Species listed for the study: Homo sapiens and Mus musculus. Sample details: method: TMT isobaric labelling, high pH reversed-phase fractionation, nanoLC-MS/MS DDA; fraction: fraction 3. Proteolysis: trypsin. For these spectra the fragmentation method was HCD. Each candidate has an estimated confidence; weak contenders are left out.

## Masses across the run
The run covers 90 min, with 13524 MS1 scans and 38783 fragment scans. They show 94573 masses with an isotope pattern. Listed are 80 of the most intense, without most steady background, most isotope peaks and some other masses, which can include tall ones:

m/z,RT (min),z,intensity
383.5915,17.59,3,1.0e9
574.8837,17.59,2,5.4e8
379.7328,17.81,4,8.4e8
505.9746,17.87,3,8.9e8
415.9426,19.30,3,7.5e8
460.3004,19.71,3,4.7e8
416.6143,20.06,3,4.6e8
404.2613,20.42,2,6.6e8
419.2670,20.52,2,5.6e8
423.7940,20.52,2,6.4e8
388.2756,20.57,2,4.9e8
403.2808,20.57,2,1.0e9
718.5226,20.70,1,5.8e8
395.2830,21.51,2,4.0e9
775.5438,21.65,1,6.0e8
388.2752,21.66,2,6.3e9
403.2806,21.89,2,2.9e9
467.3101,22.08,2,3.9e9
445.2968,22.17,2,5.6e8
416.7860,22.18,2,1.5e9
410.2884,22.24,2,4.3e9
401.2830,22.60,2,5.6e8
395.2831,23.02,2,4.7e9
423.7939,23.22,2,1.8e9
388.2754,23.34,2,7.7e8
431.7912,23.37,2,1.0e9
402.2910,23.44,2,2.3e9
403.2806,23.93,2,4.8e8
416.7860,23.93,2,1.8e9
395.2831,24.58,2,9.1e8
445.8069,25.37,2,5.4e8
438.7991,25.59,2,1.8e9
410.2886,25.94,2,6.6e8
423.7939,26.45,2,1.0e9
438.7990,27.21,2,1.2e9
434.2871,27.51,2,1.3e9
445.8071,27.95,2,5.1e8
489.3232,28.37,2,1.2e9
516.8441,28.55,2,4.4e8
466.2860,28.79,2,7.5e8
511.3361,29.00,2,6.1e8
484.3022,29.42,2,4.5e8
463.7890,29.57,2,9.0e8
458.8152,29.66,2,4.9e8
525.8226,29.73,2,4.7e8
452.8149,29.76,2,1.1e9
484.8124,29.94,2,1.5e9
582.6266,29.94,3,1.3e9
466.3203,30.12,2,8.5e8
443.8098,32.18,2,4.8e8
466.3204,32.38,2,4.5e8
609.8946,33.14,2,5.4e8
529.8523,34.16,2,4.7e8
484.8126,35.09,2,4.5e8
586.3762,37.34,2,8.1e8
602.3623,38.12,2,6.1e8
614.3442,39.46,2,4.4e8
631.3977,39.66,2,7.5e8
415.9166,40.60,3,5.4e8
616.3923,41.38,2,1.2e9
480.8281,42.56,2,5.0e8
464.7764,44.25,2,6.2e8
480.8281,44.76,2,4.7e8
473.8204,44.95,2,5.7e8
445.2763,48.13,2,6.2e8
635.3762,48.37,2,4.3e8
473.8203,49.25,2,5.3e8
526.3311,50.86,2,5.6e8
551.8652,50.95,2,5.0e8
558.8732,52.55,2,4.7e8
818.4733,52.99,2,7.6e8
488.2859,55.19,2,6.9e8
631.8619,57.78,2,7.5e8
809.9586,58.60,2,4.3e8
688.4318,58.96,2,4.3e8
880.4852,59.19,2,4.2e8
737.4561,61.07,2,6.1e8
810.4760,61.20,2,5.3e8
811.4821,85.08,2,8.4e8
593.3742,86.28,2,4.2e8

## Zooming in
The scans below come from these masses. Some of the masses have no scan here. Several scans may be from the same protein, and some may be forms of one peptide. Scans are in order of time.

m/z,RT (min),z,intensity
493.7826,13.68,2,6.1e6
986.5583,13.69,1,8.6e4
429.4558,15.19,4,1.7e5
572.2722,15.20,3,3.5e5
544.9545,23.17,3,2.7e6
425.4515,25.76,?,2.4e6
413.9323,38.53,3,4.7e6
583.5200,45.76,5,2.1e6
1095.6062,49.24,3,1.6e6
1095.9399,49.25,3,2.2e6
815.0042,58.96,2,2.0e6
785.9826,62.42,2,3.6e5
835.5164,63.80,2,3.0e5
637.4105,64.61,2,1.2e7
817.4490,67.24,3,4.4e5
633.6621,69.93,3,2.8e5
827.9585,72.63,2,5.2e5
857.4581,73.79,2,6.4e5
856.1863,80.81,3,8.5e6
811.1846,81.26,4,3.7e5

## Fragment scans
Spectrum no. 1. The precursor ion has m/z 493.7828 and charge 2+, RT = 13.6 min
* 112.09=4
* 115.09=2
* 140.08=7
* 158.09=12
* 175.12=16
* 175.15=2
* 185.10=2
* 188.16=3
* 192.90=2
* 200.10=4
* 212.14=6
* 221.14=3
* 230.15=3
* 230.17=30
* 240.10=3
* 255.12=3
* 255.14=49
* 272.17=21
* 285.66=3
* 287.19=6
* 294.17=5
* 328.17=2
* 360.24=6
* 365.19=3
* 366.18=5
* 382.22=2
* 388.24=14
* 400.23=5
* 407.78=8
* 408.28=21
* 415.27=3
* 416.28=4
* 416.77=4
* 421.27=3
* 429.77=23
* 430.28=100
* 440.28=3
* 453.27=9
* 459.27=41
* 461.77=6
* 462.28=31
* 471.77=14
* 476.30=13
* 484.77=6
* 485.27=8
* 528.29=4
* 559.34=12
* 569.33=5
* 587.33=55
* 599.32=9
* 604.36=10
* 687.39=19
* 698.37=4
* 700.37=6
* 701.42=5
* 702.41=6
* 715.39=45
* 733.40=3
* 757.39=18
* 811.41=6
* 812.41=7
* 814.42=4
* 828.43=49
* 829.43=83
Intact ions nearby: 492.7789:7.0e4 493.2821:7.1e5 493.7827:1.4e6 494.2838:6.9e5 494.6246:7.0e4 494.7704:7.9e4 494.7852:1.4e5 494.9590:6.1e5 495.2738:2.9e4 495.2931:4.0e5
Peak annotations:
y(1) +R: 175.12
y(2) +P: 272.17
y(3) +Q: 400.23
y(4) +Q: 528.29
y(5) +A: 599.32
y(6) +T: 700.37
b(1) +[+229.1629]-G: 287.19
b(2) +T: 388.24
b(3) +A: 459.27
b(4) +Q: 587.33
b(5) +Q: 715.39
y(1)-NH3: 158.09
y(2)-NH3: 255.14
y(3)-H2O: 382.22
b(4)-H2O: 569.33
b(5)-NH3: 698.37
a(2): 360.24
a(4): 559.34
a(5): 687.39
parent-H2O^2: 484.77
parent-NH3^2: 485.27
Imm-R-NH3: 112.09
whole tag: 230.17
Interpretation: [+229.1629]-GTAQQPR (near certain, 99%)

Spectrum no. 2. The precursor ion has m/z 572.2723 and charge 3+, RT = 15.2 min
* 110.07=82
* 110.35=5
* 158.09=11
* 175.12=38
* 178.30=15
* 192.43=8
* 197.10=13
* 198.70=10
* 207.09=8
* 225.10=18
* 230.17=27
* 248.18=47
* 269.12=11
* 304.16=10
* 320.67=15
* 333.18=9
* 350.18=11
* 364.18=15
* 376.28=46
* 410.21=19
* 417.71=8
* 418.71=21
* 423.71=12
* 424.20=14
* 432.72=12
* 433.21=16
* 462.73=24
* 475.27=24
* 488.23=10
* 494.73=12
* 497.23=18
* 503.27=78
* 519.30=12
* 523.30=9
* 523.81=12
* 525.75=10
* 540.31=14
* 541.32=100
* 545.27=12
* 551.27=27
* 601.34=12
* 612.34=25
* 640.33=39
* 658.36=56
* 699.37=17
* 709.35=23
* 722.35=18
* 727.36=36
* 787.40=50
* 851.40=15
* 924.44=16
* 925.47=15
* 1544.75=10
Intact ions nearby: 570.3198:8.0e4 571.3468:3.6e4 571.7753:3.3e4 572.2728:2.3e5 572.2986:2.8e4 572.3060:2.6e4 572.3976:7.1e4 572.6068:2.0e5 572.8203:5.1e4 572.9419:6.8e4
Peak annotations:
y(1) +R: 175.12
y(2) +E: 304.16
y(6): 722.35
y(7) +E: 851.40
y(8)^2 +H: 494.73
b(3) +[+229.1629]-GSE: 503.27
b(4) +H: 640.33
b(4)^2: 320.67
b(5) +S: 727.36
b(5)^2: 364.18
b(6)^2 +H: 432.72
b(7)^2 +E: 497.23
b(8)^2 +G: 525.75
y(1)-NH3: 158.09
y(6)-CH4SO: 658.36
y(7)-CH4SO: 787.40
y(8)-CH4SO^2: 462.73
b(5)-H2O: 709.35
b(6)-H2O^2: 423.71
b(7)-H2O^2: 488.23
a(3): 475.27
a(4): 612.34
a(5): 699.37
int(HS-CO): 197.10
int(HS-H2O): 207.09
int(HS): 225.10
Imm-H: 110.07
whole tag: 230.17
Interpretation: [+229.1629]-GSEHSHEGM[+15.9949]LTER (near certain, 99%)

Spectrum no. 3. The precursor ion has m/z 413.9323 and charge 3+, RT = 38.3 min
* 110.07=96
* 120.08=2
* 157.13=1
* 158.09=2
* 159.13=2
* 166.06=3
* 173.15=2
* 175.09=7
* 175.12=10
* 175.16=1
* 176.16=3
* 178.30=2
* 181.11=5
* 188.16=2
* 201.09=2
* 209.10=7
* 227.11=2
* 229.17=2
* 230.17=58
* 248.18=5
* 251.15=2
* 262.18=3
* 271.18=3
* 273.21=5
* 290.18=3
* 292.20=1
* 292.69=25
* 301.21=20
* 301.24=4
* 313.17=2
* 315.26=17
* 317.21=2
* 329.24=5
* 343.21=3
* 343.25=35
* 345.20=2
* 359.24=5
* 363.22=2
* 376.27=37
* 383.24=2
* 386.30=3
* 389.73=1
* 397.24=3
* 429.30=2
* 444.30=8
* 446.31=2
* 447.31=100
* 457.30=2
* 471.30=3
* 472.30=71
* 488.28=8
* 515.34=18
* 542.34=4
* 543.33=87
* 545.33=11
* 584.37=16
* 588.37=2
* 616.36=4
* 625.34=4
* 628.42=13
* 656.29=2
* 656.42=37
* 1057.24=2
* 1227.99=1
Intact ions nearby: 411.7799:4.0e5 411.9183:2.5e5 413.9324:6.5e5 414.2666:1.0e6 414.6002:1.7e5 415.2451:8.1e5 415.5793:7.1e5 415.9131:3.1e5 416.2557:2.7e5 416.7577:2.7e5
Peak annotations:
y(1) +K[+229.1629]: 376.27
y(2) +A: 447.31
y(3) +H: 584.37
y(3)^2: 292.69
b(1) +[+229.1629]-I: 343.25
b(2) +E: 472.30
b(3) +A: 543.33
b(4) +L: 656.42
b(5)^2 +H: 397.24
y(2)-H2O: 429.30
a(1): 315.26
a(2): 444.30
a(3): 515.34
a(4): 628.42
int(HA-CO): 181.11
int(EA): 201.09
int(HA): 209.10
int(LH): 251.15
Imm-H: 110.07
whole tag: 230.17
Interpretation: [+229.1629]-IEALHAK[+229.1629] (toss-up, 50%); or [+229.1629]-LEAIHAK[+229.1629] (toss-up, 50%)

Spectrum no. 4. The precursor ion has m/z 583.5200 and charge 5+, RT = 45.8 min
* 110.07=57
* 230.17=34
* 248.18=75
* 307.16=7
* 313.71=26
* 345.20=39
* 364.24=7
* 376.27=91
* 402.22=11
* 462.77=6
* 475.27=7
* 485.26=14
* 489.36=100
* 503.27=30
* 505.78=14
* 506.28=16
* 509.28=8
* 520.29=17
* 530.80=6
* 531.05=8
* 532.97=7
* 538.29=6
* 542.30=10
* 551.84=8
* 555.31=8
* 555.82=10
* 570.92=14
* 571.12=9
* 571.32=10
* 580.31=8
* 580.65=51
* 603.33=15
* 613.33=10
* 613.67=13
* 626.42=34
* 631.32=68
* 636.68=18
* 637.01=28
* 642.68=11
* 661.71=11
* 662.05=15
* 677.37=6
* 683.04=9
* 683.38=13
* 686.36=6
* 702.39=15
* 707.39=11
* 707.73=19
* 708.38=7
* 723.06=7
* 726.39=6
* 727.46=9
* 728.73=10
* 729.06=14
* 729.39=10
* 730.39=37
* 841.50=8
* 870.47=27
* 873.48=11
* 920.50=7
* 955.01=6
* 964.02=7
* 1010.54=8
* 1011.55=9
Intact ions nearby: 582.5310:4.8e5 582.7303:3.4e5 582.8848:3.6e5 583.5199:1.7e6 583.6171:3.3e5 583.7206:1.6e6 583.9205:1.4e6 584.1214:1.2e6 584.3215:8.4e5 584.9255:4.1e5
Peak annotations: none made
Interpretation: unknown

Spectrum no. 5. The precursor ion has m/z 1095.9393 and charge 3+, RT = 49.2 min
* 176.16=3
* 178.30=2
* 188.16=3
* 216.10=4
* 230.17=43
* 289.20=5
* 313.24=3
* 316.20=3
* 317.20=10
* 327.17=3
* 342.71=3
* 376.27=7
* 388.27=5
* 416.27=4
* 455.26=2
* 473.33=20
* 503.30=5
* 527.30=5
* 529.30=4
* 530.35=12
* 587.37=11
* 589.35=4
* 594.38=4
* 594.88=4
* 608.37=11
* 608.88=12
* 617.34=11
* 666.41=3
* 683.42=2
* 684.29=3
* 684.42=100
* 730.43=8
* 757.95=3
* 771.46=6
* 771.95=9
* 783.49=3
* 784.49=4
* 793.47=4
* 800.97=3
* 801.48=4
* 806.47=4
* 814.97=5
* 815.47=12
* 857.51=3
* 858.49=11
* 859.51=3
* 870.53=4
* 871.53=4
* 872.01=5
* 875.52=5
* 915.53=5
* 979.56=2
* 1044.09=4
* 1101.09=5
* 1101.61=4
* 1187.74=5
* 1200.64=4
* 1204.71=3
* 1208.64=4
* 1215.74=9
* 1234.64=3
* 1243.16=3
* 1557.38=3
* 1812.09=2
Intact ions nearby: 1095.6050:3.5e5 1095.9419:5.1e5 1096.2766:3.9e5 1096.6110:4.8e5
Peak annotations:
y(1) +K[+229.1629]: 376.27
y(2) +P: 473.33
y(3) +G: 530.35
y(4) +G: 587.37
y(5) +P: 684.42
y(5)^2: 342.71
y(6) +V: 783.49
y(7) +S: 870.53
y(10) +N[+0.9840]TN: 1200.64
b(1) +[+229.1629]-S: 317.20
b(2) +V: 416.27
b(3) +S: 503.30
b(4) +N: 617.34
b(5) +L: 730.43
b(6) +Q: 858.49
b(7) +K[+229.1629]: 1215.74
b(7)^2: 608.37
b(10)^2 +PTQ: 771.46
b(11)^2 +S: 814.97
b(16)^2: 1101.09
b(18)^2 +TN: 1208.64
b(11)-NH3^2: 806.47
b(19)-H2O^2: 1243.16
a(1): 289.20
a(2): 388.27
a(4): 589.35
int(QS): 216.10
int(PTQ): 327.17
whole tag: 230.17
b(7)^2 isotope: 608.88
b(10)^2 isotope: 771.95
y(7) isotope: 871.53
Interpretation: [+229.1629]-SVSNLQK[+229.1629]PTQSISQEN[+0.9840]TNSVPGGPK[+229.1629] (likely, 70%); or [+229.1629]-SVSNLQK[+229.1629]PTQ[+0.9840]SISQENTNSVPGGPK[+229.1629] (long shot, 15%); or [+229.1629]-SVSNLQK[+229.1629]PTQSISQENTN[+0.9840]SVPGGPK[+229.1629] (long shot, 5%)

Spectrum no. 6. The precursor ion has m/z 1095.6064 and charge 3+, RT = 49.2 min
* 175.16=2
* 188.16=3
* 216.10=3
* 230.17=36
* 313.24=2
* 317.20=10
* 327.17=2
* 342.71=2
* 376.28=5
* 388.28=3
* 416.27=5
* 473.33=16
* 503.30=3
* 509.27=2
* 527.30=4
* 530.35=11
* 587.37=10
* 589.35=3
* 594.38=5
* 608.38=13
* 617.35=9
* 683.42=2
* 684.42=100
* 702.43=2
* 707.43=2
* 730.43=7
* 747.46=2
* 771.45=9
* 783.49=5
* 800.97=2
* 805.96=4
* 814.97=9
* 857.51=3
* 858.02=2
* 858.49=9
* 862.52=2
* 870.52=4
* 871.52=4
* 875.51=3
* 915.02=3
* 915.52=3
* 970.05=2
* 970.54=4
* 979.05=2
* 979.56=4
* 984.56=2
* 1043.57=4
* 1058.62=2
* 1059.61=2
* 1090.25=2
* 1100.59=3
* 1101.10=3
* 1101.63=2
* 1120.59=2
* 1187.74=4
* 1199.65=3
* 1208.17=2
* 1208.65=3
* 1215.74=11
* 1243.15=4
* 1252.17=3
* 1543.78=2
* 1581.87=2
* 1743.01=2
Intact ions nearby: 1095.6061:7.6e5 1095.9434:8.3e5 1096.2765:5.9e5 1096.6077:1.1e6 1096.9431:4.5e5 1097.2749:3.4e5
Peak annotations:
y(1) +K[+229.1629]: 376.28
y(2) +P: 473.33
y(3) +G: 530.35
y(4) +G: 587.37
y(5) +P: 684.42
y(5)^2: 342.71
y(6) +V: 783.49
y(7) +S: 870.52
y(8) +N: 984.56
y(10) +NT: 1199.65
y(13) +SQE: 1543.78
b(1) +[+229.1629]-S: 317.20
b(2) +V: 416.27
b(3) +S: 503.30
b(4) +N: 617.35
b(5) +L: 730.43
b(6) +Q: 858.49
b(7) +K[+229.1629]: 1215.74
b(7)^2: 608.38
b(9)^2 +PT: 707.43
b(10)^2 +Q: 771.45
b(11)^2 +S: 814.97
b(12)^2 +I: 871.52
b(13)^2 +S: 915.02
b(14)^2 +Q: 979.05
b(15)^2 +E: 1043.57
b(16)^2 +N: 1100.59
b(11)-H2O^2: 805.96
b(12)-H2O^2: 862.52
b(14)-H2O^2: 970.05
b(14)-NH3^2: 970.54
b(19)-NH3^2: 1243.15
a(2): 388.28
a(4): 589.35
a(5): 702.43
int(QS): 216.10
int(PTQ): 327.17
whole tag: 230.17
b(13)^2 isotope: 915.52
b(14)^2 isotope: 979.56
Interpretation: [+229.1629]-SVSNLQK[+229.1629]PTQSISQENTNSVPGGPK[+229.1629] (near certain, 99%)

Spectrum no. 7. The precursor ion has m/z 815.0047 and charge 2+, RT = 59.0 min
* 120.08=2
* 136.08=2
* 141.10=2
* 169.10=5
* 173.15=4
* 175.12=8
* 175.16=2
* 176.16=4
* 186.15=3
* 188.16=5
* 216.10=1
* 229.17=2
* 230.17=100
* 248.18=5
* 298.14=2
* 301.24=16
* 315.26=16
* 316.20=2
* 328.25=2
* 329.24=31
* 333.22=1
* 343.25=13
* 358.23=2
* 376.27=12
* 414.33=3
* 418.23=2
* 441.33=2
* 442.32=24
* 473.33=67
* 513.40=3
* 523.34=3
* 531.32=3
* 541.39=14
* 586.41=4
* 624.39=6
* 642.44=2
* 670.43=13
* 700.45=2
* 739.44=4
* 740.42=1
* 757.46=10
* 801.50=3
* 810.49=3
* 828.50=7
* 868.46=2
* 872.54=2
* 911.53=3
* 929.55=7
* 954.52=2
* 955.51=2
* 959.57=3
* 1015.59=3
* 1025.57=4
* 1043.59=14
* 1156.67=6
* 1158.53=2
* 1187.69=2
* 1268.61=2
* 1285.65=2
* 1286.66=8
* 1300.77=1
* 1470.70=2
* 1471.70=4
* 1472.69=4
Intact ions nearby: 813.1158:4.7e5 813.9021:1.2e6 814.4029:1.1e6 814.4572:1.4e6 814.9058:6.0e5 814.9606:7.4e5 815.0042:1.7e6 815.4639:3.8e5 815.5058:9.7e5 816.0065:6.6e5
Peak annotations:
y(1) +K[+229.1629]: 376.27
y(2) +P: 473.33
y(3) +I: 586.41
y(4) +N: 700.45
y(5) +T: 801.50
y(6) +A: 872.54
y(7) +S: 959.57
y(9) +VE: 1187.69
y(10) +I: 1300.77
b(1) +[+229.1629]-V: 329.24
b(2) +I: 442.32
b(3) +V: 541.39
b(4) +E: 670.43
b(5) +S: 757.46
b(6) +A: 828.50
b(7) +T: 929.55
b(8) +N: 1043.59
b(9) +I: 1156.67
b(6)-H2O: 810.49
b(7)-H2O: 911.53
b(8)-H2O: 1025.57
a(1): 301.24
a(2): 414.33
a(3): 513.40
a(4): 642.44
a(8): 1015.59
int(TN): 216.10
whole tag: 230.17
Interpretation: [+229.1629]-VIVESATNIPK[+229.1629] (near certain, 99%)

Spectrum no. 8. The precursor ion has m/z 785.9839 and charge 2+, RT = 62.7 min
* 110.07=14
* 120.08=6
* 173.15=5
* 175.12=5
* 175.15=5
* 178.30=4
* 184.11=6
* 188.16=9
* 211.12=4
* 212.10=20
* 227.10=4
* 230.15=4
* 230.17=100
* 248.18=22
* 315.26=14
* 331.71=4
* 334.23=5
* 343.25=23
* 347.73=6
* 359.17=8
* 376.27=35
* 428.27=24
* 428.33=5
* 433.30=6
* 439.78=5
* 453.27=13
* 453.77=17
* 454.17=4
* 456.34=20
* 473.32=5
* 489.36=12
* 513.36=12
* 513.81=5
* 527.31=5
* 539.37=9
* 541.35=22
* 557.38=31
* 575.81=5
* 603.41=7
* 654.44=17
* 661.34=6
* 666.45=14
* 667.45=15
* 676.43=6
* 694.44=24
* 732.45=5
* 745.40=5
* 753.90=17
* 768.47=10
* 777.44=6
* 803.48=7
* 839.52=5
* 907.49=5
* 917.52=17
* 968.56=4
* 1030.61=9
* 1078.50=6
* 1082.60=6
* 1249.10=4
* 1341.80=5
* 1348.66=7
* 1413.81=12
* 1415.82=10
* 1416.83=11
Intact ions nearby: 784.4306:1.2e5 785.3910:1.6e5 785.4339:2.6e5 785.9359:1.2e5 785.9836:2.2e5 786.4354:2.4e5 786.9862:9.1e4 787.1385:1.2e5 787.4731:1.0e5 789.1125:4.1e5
Peak annotations:
y(1) +K[+229.1629]: 376.27
y(2) +L: 489.36
y(3) +N: 603.41
y(4) +E: 732.45
y(5) +A: 803.48
y(6) +N: 917.52
y(7) +I: 1030.61
b(2) +[+229.1629]-PT: 428.27
b(3) +I: 541.35
b(4) +I: 654.44
b(5) +N: 768.47
b(6) +A: 839.52
b(7) +E: 968.56
b(8) +N: 1082.60
a(3): 513.36
whole tag: 230.17
Interpretation: [+229.1629]-PTIINAENLK[+229.1629] (near certain, 99%)

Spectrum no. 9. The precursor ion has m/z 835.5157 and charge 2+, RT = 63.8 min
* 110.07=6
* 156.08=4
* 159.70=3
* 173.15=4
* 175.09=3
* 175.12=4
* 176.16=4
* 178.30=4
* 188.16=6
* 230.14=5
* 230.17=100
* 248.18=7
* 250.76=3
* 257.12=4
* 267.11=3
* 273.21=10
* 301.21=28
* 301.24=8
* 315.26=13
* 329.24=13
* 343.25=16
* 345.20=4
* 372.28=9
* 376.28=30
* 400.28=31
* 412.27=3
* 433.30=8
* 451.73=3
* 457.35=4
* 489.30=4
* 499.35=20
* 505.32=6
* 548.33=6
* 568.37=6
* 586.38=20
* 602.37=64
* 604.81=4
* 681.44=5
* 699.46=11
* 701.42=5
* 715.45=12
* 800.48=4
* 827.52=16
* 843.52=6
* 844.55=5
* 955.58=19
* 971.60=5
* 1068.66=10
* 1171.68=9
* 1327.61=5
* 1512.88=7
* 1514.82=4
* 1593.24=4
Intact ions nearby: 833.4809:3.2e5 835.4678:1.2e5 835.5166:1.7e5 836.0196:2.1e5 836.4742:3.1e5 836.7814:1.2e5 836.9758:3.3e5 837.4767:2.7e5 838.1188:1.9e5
Peak annotations:
y(1) +K[+229.1629]: 376.28
y(2) +E: 505.32
y(3) +P: 602.37
y(4) +L: 715.45
y(5) +Q: 843.52
y(8) +SLQ: 1171.68
b(1) +[+229.1629]-A: 301.21
b(2) +V: 400.28
b(3) +V: 499.35
b(4) +S: 586.38
b(5) +L: 699.46
b(6) +Q: 827.52
b(7) +Q: 955.58
b(8) +L: 1068.66
b(4)-H2O: 568.37
b(5)-H2O: 681.44
a(1): 273.21
a(2): 372.28
int(QQ): 257.12
whole tag: 230.17
Interpretation: [+229.1629]-AVVSLQQLPEK[+229.1629] (near certain, 99%)

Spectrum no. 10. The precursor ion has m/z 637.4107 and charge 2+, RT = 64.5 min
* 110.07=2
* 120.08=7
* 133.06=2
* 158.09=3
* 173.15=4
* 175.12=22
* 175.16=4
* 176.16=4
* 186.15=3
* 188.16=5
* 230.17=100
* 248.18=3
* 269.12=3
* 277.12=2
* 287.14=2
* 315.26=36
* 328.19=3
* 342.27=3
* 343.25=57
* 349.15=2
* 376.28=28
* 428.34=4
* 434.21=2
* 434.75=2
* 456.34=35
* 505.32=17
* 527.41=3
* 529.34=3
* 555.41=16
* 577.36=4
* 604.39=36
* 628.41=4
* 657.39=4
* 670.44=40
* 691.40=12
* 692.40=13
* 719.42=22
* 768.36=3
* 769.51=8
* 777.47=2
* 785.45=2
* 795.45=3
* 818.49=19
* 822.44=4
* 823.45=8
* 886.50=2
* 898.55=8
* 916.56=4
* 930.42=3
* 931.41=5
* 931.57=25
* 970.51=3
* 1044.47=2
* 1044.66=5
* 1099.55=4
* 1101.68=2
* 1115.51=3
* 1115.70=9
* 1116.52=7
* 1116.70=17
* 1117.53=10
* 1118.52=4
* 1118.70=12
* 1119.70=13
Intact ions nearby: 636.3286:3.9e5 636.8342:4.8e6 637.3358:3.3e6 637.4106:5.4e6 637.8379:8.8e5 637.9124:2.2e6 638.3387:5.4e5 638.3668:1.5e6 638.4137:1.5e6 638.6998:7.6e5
Peak annotations:
y(1) +K[+229.1629]: 376.28
y(2) +E: 505.32
y(3) +V: 604.39
y(4) +D: 719.42
y(5) +V: 818.49
y(6) +L: 931.57
b(1) +[+229.1629]-I: 343.25
b(2) +L: 456.34
b(3) +V: 555.41
b(4) +D: 670.44
b(5) +V: 769.51
b(6) +E: 898.55
a(1): 315.26
a(2): 428.34
a(3): 527.41
parent-H2O^2: 628.41
int(LVD): 328.19
whole tag: 230.17
Interpretation: [+229.1629]-ILVDVEK[+229.1629] (near certain, 99%)
Looks chimeric with: [+229.1629]-LYANMFER, 2+, precursor 636.83. Ions: y(1) 175.12, b(3) 577.36, b(4) 691.40, b(5) 822.44, y(7) 930.42

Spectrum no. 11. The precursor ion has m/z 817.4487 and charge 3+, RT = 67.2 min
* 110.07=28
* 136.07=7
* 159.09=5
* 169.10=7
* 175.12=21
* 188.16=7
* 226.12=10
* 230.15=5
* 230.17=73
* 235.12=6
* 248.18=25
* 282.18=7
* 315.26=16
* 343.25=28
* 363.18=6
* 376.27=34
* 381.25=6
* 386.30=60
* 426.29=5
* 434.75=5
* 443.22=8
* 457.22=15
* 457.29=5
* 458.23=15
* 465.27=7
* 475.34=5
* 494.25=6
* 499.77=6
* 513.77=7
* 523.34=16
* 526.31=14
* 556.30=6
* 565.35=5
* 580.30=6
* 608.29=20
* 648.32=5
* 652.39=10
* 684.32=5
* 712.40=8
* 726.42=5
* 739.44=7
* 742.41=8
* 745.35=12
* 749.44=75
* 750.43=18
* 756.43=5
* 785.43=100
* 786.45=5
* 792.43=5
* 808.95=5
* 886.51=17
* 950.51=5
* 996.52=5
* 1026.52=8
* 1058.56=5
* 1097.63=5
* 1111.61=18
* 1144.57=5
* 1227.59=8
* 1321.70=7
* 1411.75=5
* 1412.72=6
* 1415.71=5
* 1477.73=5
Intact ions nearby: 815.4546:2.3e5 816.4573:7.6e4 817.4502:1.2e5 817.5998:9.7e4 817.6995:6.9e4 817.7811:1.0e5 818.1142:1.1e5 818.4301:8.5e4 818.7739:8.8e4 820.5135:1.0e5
Peak annotations:
y(1) +K[+229.1629]: 376.27
y(2) +F: 523.34
y(3) +E: 652.39
y(4) +P: 749.44
y(5) +H: 886.51
y(7) +PQ: 1111.61
b(1) +[+229.1629]-L: 343.25
b(2) +C[+47.9847]: 494.25
b(3) +N: 608.29
b(4) +H: 745.35
b(6)^2 +PA: 457.22
b(7) +L: 1026.52
b(7)^2: 513.77
y(5)-H2O^2: 434.75
b(10)-H2O: 1321.70
a(1): 315.26
a(3): 580.30
int(PAL): 282.18
int(PQH): 363.18
int(PALV): 381.25
Imm-H: 110.07
whole tag: 230.17
Interpretation: [+229.1629]-LC[+47.9847]NHPALVLTPQHPEFK[+229.1629] (very likely, 90%)

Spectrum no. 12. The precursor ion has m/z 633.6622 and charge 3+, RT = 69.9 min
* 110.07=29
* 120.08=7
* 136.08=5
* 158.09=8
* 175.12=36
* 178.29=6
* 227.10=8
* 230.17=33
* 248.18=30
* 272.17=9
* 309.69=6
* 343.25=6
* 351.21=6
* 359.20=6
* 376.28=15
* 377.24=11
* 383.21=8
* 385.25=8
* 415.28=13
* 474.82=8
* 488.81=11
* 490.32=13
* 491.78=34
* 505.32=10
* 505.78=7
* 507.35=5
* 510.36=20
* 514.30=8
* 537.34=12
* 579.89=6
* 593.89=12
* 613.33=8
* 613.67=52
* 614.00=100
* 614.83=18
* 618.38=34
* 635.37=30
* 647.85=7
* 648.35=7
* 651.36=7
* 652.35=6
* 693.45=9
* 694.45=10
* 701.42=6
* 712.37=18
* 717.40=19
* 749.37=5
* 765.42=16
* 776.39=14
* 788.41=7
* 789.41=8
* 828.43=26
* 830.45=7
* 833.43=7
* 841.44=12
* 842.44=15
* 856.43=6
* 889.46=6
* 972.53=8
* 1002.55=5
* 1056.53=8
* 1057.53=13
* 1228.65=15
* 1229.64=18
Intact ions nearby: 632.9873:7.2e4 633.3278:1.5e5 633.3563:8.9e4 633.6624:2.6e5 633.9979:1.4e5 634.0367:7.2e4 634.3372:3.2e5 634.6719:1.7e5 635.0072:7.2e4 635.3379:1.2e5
Peak annotations:
y(1) +R: 175.12
y(6): 701.42
y(6)^2: 351.21
y(7) +E: 830.45
b(1) +[+229.1629]-F: 377.24
b(2) +I: 490.32
b(3) +Q: 618.38
y(1)-NH3: 158.09
y(5)-NH3: 613.33
Imm-F: 120.08
whole tag: 230.17
Interpretation: [+229.1629]-FIQSEM[+15.9949]SEAVERAR selected as M+1 (likely, 65%)

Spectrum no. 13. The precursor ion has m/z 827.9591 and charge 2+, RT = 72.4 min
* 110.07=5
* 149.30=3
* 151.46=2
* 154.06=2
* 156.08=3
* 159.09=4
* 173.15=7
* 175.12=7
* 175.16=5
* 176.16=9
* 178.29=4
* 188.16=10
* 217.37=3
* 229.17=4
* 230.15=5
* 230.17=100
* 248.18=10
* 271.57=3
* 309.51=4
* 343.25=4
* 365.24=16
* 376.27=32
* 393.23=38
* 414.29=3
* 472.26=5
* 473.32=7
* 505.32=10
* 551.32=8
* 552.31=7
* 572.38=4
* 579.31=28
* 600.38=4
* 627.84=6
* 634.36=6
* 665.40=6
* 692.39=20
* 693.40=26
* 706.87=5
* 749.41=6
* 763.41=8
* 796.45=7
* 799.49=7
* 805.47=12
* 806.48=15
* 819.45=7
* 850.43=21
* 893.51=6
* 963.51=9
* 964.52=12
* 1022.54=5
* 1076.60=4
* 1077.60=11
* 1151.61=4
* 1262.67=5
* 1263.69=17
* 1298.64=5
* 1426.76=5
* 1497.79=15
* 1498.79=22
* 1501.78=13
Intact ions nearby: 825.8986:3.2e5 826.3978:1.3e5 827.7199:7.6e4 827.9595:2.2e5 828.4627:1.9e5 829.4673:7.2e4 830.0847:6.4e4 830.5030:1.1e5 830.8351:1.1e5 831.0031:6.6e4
Peak annotations:
y(1) +K[+229.1629]: 376.27
y(2) +E: 505.32
y(3) +E: 634.36
y(5) +SE: 850.43
y(6) +I: 963.51
y(7) +L: 1076.60
y(8) +W: 1262.67
b(1) +[+229.1629]-Y: 393.23
b(2) +W: 579.31
b(3) +L: 692.39
b(4) +I: 805.47
a(1): 365.24
a(2): 551.32
Imm-W: 159.09
whole tag: 230.17
Interpretation: [+229.1629]-YWLISEEEK[+229.1629] (near certain, 99%)

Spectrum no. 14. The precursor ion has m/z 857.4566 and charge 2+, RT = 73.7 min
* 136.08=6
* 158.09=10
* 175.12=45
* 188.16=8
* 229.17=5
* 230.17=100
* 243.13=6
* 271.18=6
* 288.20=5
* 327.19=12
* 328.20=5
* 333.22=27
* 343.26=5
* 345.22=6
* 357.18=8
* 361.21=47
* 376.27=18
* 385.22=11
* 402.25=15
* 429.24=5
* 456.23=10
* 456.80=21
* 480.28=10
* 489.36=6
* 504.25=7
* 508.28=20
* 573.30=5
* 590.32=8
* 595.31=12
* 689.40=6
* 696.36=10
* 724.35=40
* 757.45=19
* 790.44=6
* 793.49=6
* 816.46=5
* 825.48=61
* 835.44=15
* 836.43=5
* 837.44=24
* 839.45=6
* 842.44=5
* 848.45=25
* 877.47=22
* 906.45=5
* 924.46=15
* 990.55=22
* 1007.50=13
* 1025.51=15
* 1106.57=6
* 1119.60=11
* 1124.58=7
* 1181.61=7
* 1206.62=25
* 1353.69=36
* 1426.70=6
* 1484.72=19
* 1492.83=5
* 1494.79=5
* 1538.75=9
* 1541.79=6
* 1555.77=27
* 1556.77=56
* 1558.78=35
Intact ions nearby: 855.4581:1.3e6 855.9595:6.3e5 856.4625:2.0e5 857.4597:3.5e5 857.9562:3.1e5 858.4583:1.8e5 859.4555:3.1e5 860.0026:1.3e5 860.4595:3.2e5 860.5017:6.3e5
Peak annotations:
y(1) +R: 175.12
y(2) +I: 288.20
y(3) +G: 345.22
y(6) +GST: 590.32
y(7) +V: 689.40
y(8) +T: 790.44
y(9) +S: 877.47
y(10) +L: 990.55
y(11) +E: 1119.60
y(12) +S: 1206.62
y(13) +F: 1353.69
b(1) +[+229.1629]-M: 361.21
b(2) +F: 508.28
b(3) +S: 595.31
b(4) +E: 724.35
b(5) +L: 837.44
b(6) +S: 924.46
b(7) +T: 1025.51
b(8) +V: 1124.58
b(9) +G: 1181.61
b(12) +STG: 1426.70
y(1)-NH3: 158.09
y(2)-NH3: 271.18
y(3)-NH3: 328.20
y(4)-NH3: 429.24
y(6)-NH3: 573.30
b(6)-H2O: 906.45
b(7)-H2O: 1007.50
b(8)-H2O: 1106.57
a(1): 333.22
a(2): 480.28
a(4): 696.36
parent-H2O^2: 848.45
int(EL): 243.13
whole tag: 230.17
Interpretation: [+229.1629]-MFSELSTVGSTGIR (near certain, 99%)

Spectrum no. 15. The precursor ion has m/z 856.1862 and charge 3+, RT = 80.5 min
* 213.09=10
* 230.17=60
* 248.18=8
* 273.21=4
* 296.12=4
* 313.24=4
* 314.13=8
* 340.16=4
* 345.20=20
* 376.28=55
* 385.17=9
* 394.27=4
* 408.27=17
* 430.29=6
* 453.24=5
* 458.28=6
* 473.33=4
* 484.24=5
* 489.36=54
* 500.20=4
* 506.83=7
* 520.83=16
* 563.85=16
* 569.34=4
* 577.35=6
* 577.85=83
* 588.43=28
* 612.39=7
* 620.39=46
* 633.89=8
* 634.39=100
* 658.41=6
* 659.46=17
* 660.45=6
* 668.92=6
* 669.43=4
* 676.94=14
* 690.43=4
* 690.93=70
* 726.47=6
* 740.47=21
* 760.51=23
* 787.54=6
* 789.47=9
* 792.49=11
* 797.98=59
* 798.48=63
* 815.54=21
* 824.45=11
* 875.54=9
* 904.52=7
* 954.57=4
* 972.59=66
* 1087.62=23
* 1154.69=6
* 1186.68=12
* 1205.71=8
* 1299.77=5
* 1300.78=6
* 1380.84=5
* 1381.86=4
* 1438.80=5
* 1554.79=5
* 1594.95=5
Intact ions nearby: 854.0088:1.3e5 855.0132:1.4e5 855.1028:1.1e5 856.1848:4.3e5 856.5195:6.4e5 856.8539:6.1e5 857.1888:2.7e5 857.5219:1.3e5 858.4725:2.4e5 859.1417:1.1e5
Peak annotations:
y(1) +K[+229.1629]: 376.28
y(2) +L: 489.36
y(3) +V: 588.43
y(4) +A: 659.46
y(5) +T: 760.51
y(6) +D: 875.54
y(7) +P: 972.59
y(8) +D: 1087.62
y(9) +V: 1186.68
y(10) +L: 1299.77
b(1) +[+229.1629]-D: 345.20
b(2) +I: 458.28
b(3) +K[+229.1629]: 815.54
b(3)^2: 408.27
b(5)^2 +PQ: 520.83
b(6) +N: 1154.69
b(6)^2: 577.85
b(7)^2 +L: 634.39
b(8)^2 +L: 690.93
b(9)^2 +V: 740.47
b(10) +D: 1594.95
b(10)^2: 797.98
b(6)-NH3^2: 569.34
b(10)-NH3^2: 789.47
a(2): 430.29
a(3): 787.54
int(DP): 213.09
int(PDT-H2O): 296.12
int(PDT): 314.13
int(PQN): 340.16
int(PDTA): 385.17
int(PQNL): 453.24
int(PDTAV): 484.24
whole tag: 230.17
b(10)^2 isotope: 798.48
Interpretation: [+229.1629]-DIK[+229.1629]PQNLLVDPDTAVLK[+229.1629] (near certain, 99%)

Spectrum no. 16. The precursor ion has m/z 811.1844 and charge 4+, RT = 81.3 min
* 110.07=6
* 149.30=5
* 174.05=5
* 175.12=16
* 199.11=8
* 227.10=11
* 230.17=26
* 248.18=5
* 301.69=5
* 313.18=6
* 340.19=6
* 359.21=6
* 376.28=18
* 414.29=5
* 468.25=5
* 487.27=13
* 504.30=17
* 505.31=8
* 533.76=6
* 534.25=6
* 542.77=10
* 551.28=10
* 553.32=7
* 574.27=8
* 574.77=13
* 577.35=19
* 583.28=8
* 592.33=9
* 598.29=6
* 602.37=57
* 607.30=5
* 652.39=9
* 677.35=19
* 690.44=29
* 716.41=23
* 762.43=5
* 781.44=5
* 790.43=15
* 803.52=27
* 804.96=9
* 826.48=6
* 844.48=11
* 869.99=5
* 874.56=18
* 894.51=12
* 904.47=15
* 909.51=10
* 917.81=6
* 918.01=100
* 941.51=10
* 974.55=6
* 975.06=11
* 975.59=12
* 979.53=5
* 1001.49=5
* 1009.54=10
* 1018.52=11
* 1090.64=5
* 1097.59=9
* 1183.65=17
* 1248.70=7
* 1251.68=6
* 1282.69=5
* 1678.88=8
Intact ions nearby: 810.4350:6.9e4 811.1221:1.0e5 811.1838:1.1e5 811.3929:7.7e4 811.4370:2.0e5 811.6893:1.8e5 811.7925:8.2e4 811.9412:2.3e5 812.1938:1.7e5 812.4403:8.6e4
Peak annotations: none made
Interpretation: unassigned

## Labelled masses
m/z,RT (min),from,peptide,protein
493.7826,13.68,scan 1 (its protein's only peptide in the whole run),[+229.1629]-GTAQQPR,Atp6v0c (or a close relative) (rests on one peptide)
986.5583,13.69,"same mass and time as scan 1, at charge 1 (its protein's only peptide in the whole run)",[+229.1629]-GTAQQPR,Atp6v0c (or a close relative) (rests on one peptide)
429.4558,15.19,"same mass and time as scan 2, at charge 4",[+229.1629]-GSEHSHEGM[+15.9949]LTER,Prrc2b
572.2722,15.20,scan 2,[+229.1629]-GSEHSHEGM[+15.9949]LTER,Prrc2b
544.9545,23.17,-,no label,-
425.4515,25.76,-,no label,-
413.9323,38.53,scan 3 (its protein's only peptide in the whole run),[+229.1629]-IEALHAK[+229.1629] (I or L uncertain),Chmp7 (or a close relative) (rests on one peptide)
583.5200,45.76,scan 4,no label,-
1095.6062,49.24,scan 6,[+229.1629]-SVSNLQK[+229.1629]PTQSISQENTNSVPGGPK[+229.1629],Prrc2b
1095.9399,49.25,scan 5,[+229.1629]-SVSNLQK[+229.1629]PTQSISQEN[+0.9840]TNSVPGGPK[+229.1629] (site uncertain),Prrc2b
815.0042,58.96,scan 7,[+229.1629]-VIVESATNIPK[+229.1629],Myof
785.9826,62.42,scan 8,[+229.1629]-PTIINAENLK[+229.1629],Prrc2b
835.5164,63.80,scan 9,[+229.1629]-AVVSLQQLPEK[+229.1629],BTAF1
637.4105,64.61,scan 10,[+229.1629]-ILVDVEK[+229.1629],Pygb
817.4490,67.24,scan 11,[+229.1629]-LC[+47.9847]NHPALVLTPQHPEFK[+229.1629],BTAF1
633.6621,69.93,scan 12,[+229.1629]-FIQSEM[+15.9949]SEAVERAR selected as M+1 (uncertain),"Prrc2b, if the peptide is right"
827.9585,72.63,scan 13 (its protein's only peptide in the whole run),[+229.1629]-YWLISEEEK[+229.1629],Fbxo3 (rests on one peptide)
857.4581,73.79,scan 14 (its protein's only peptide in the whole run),[+229.1629]-MFSELSTVGSTGIR,Las1l (rests on one peptide)
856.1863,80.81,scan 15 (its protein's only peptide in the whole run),[+229.1629]-DIK[+229.1629]PQNLLVDPDTAVLK[+229.1629],Gsk3a (rests on one peptide)
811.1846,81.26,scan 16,no label,-

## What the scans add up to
- Scans 2, 5, 6 and 8: 3 peptides of Proline-rich coiled-coil 2B (Prrc2b, F8WHT3). These scans cover residues 118-142, 349-358 and 1167-1179 of its 2230 residues. Scan 12 may belong here too.
- Scans 9 and 11: 2 peptides of TATA-binding protein-associated factor 172 (BTAF1, O14981, Homo sapiens). These scans cover residues 863-873 and 1578-1594 of its 1849 residues.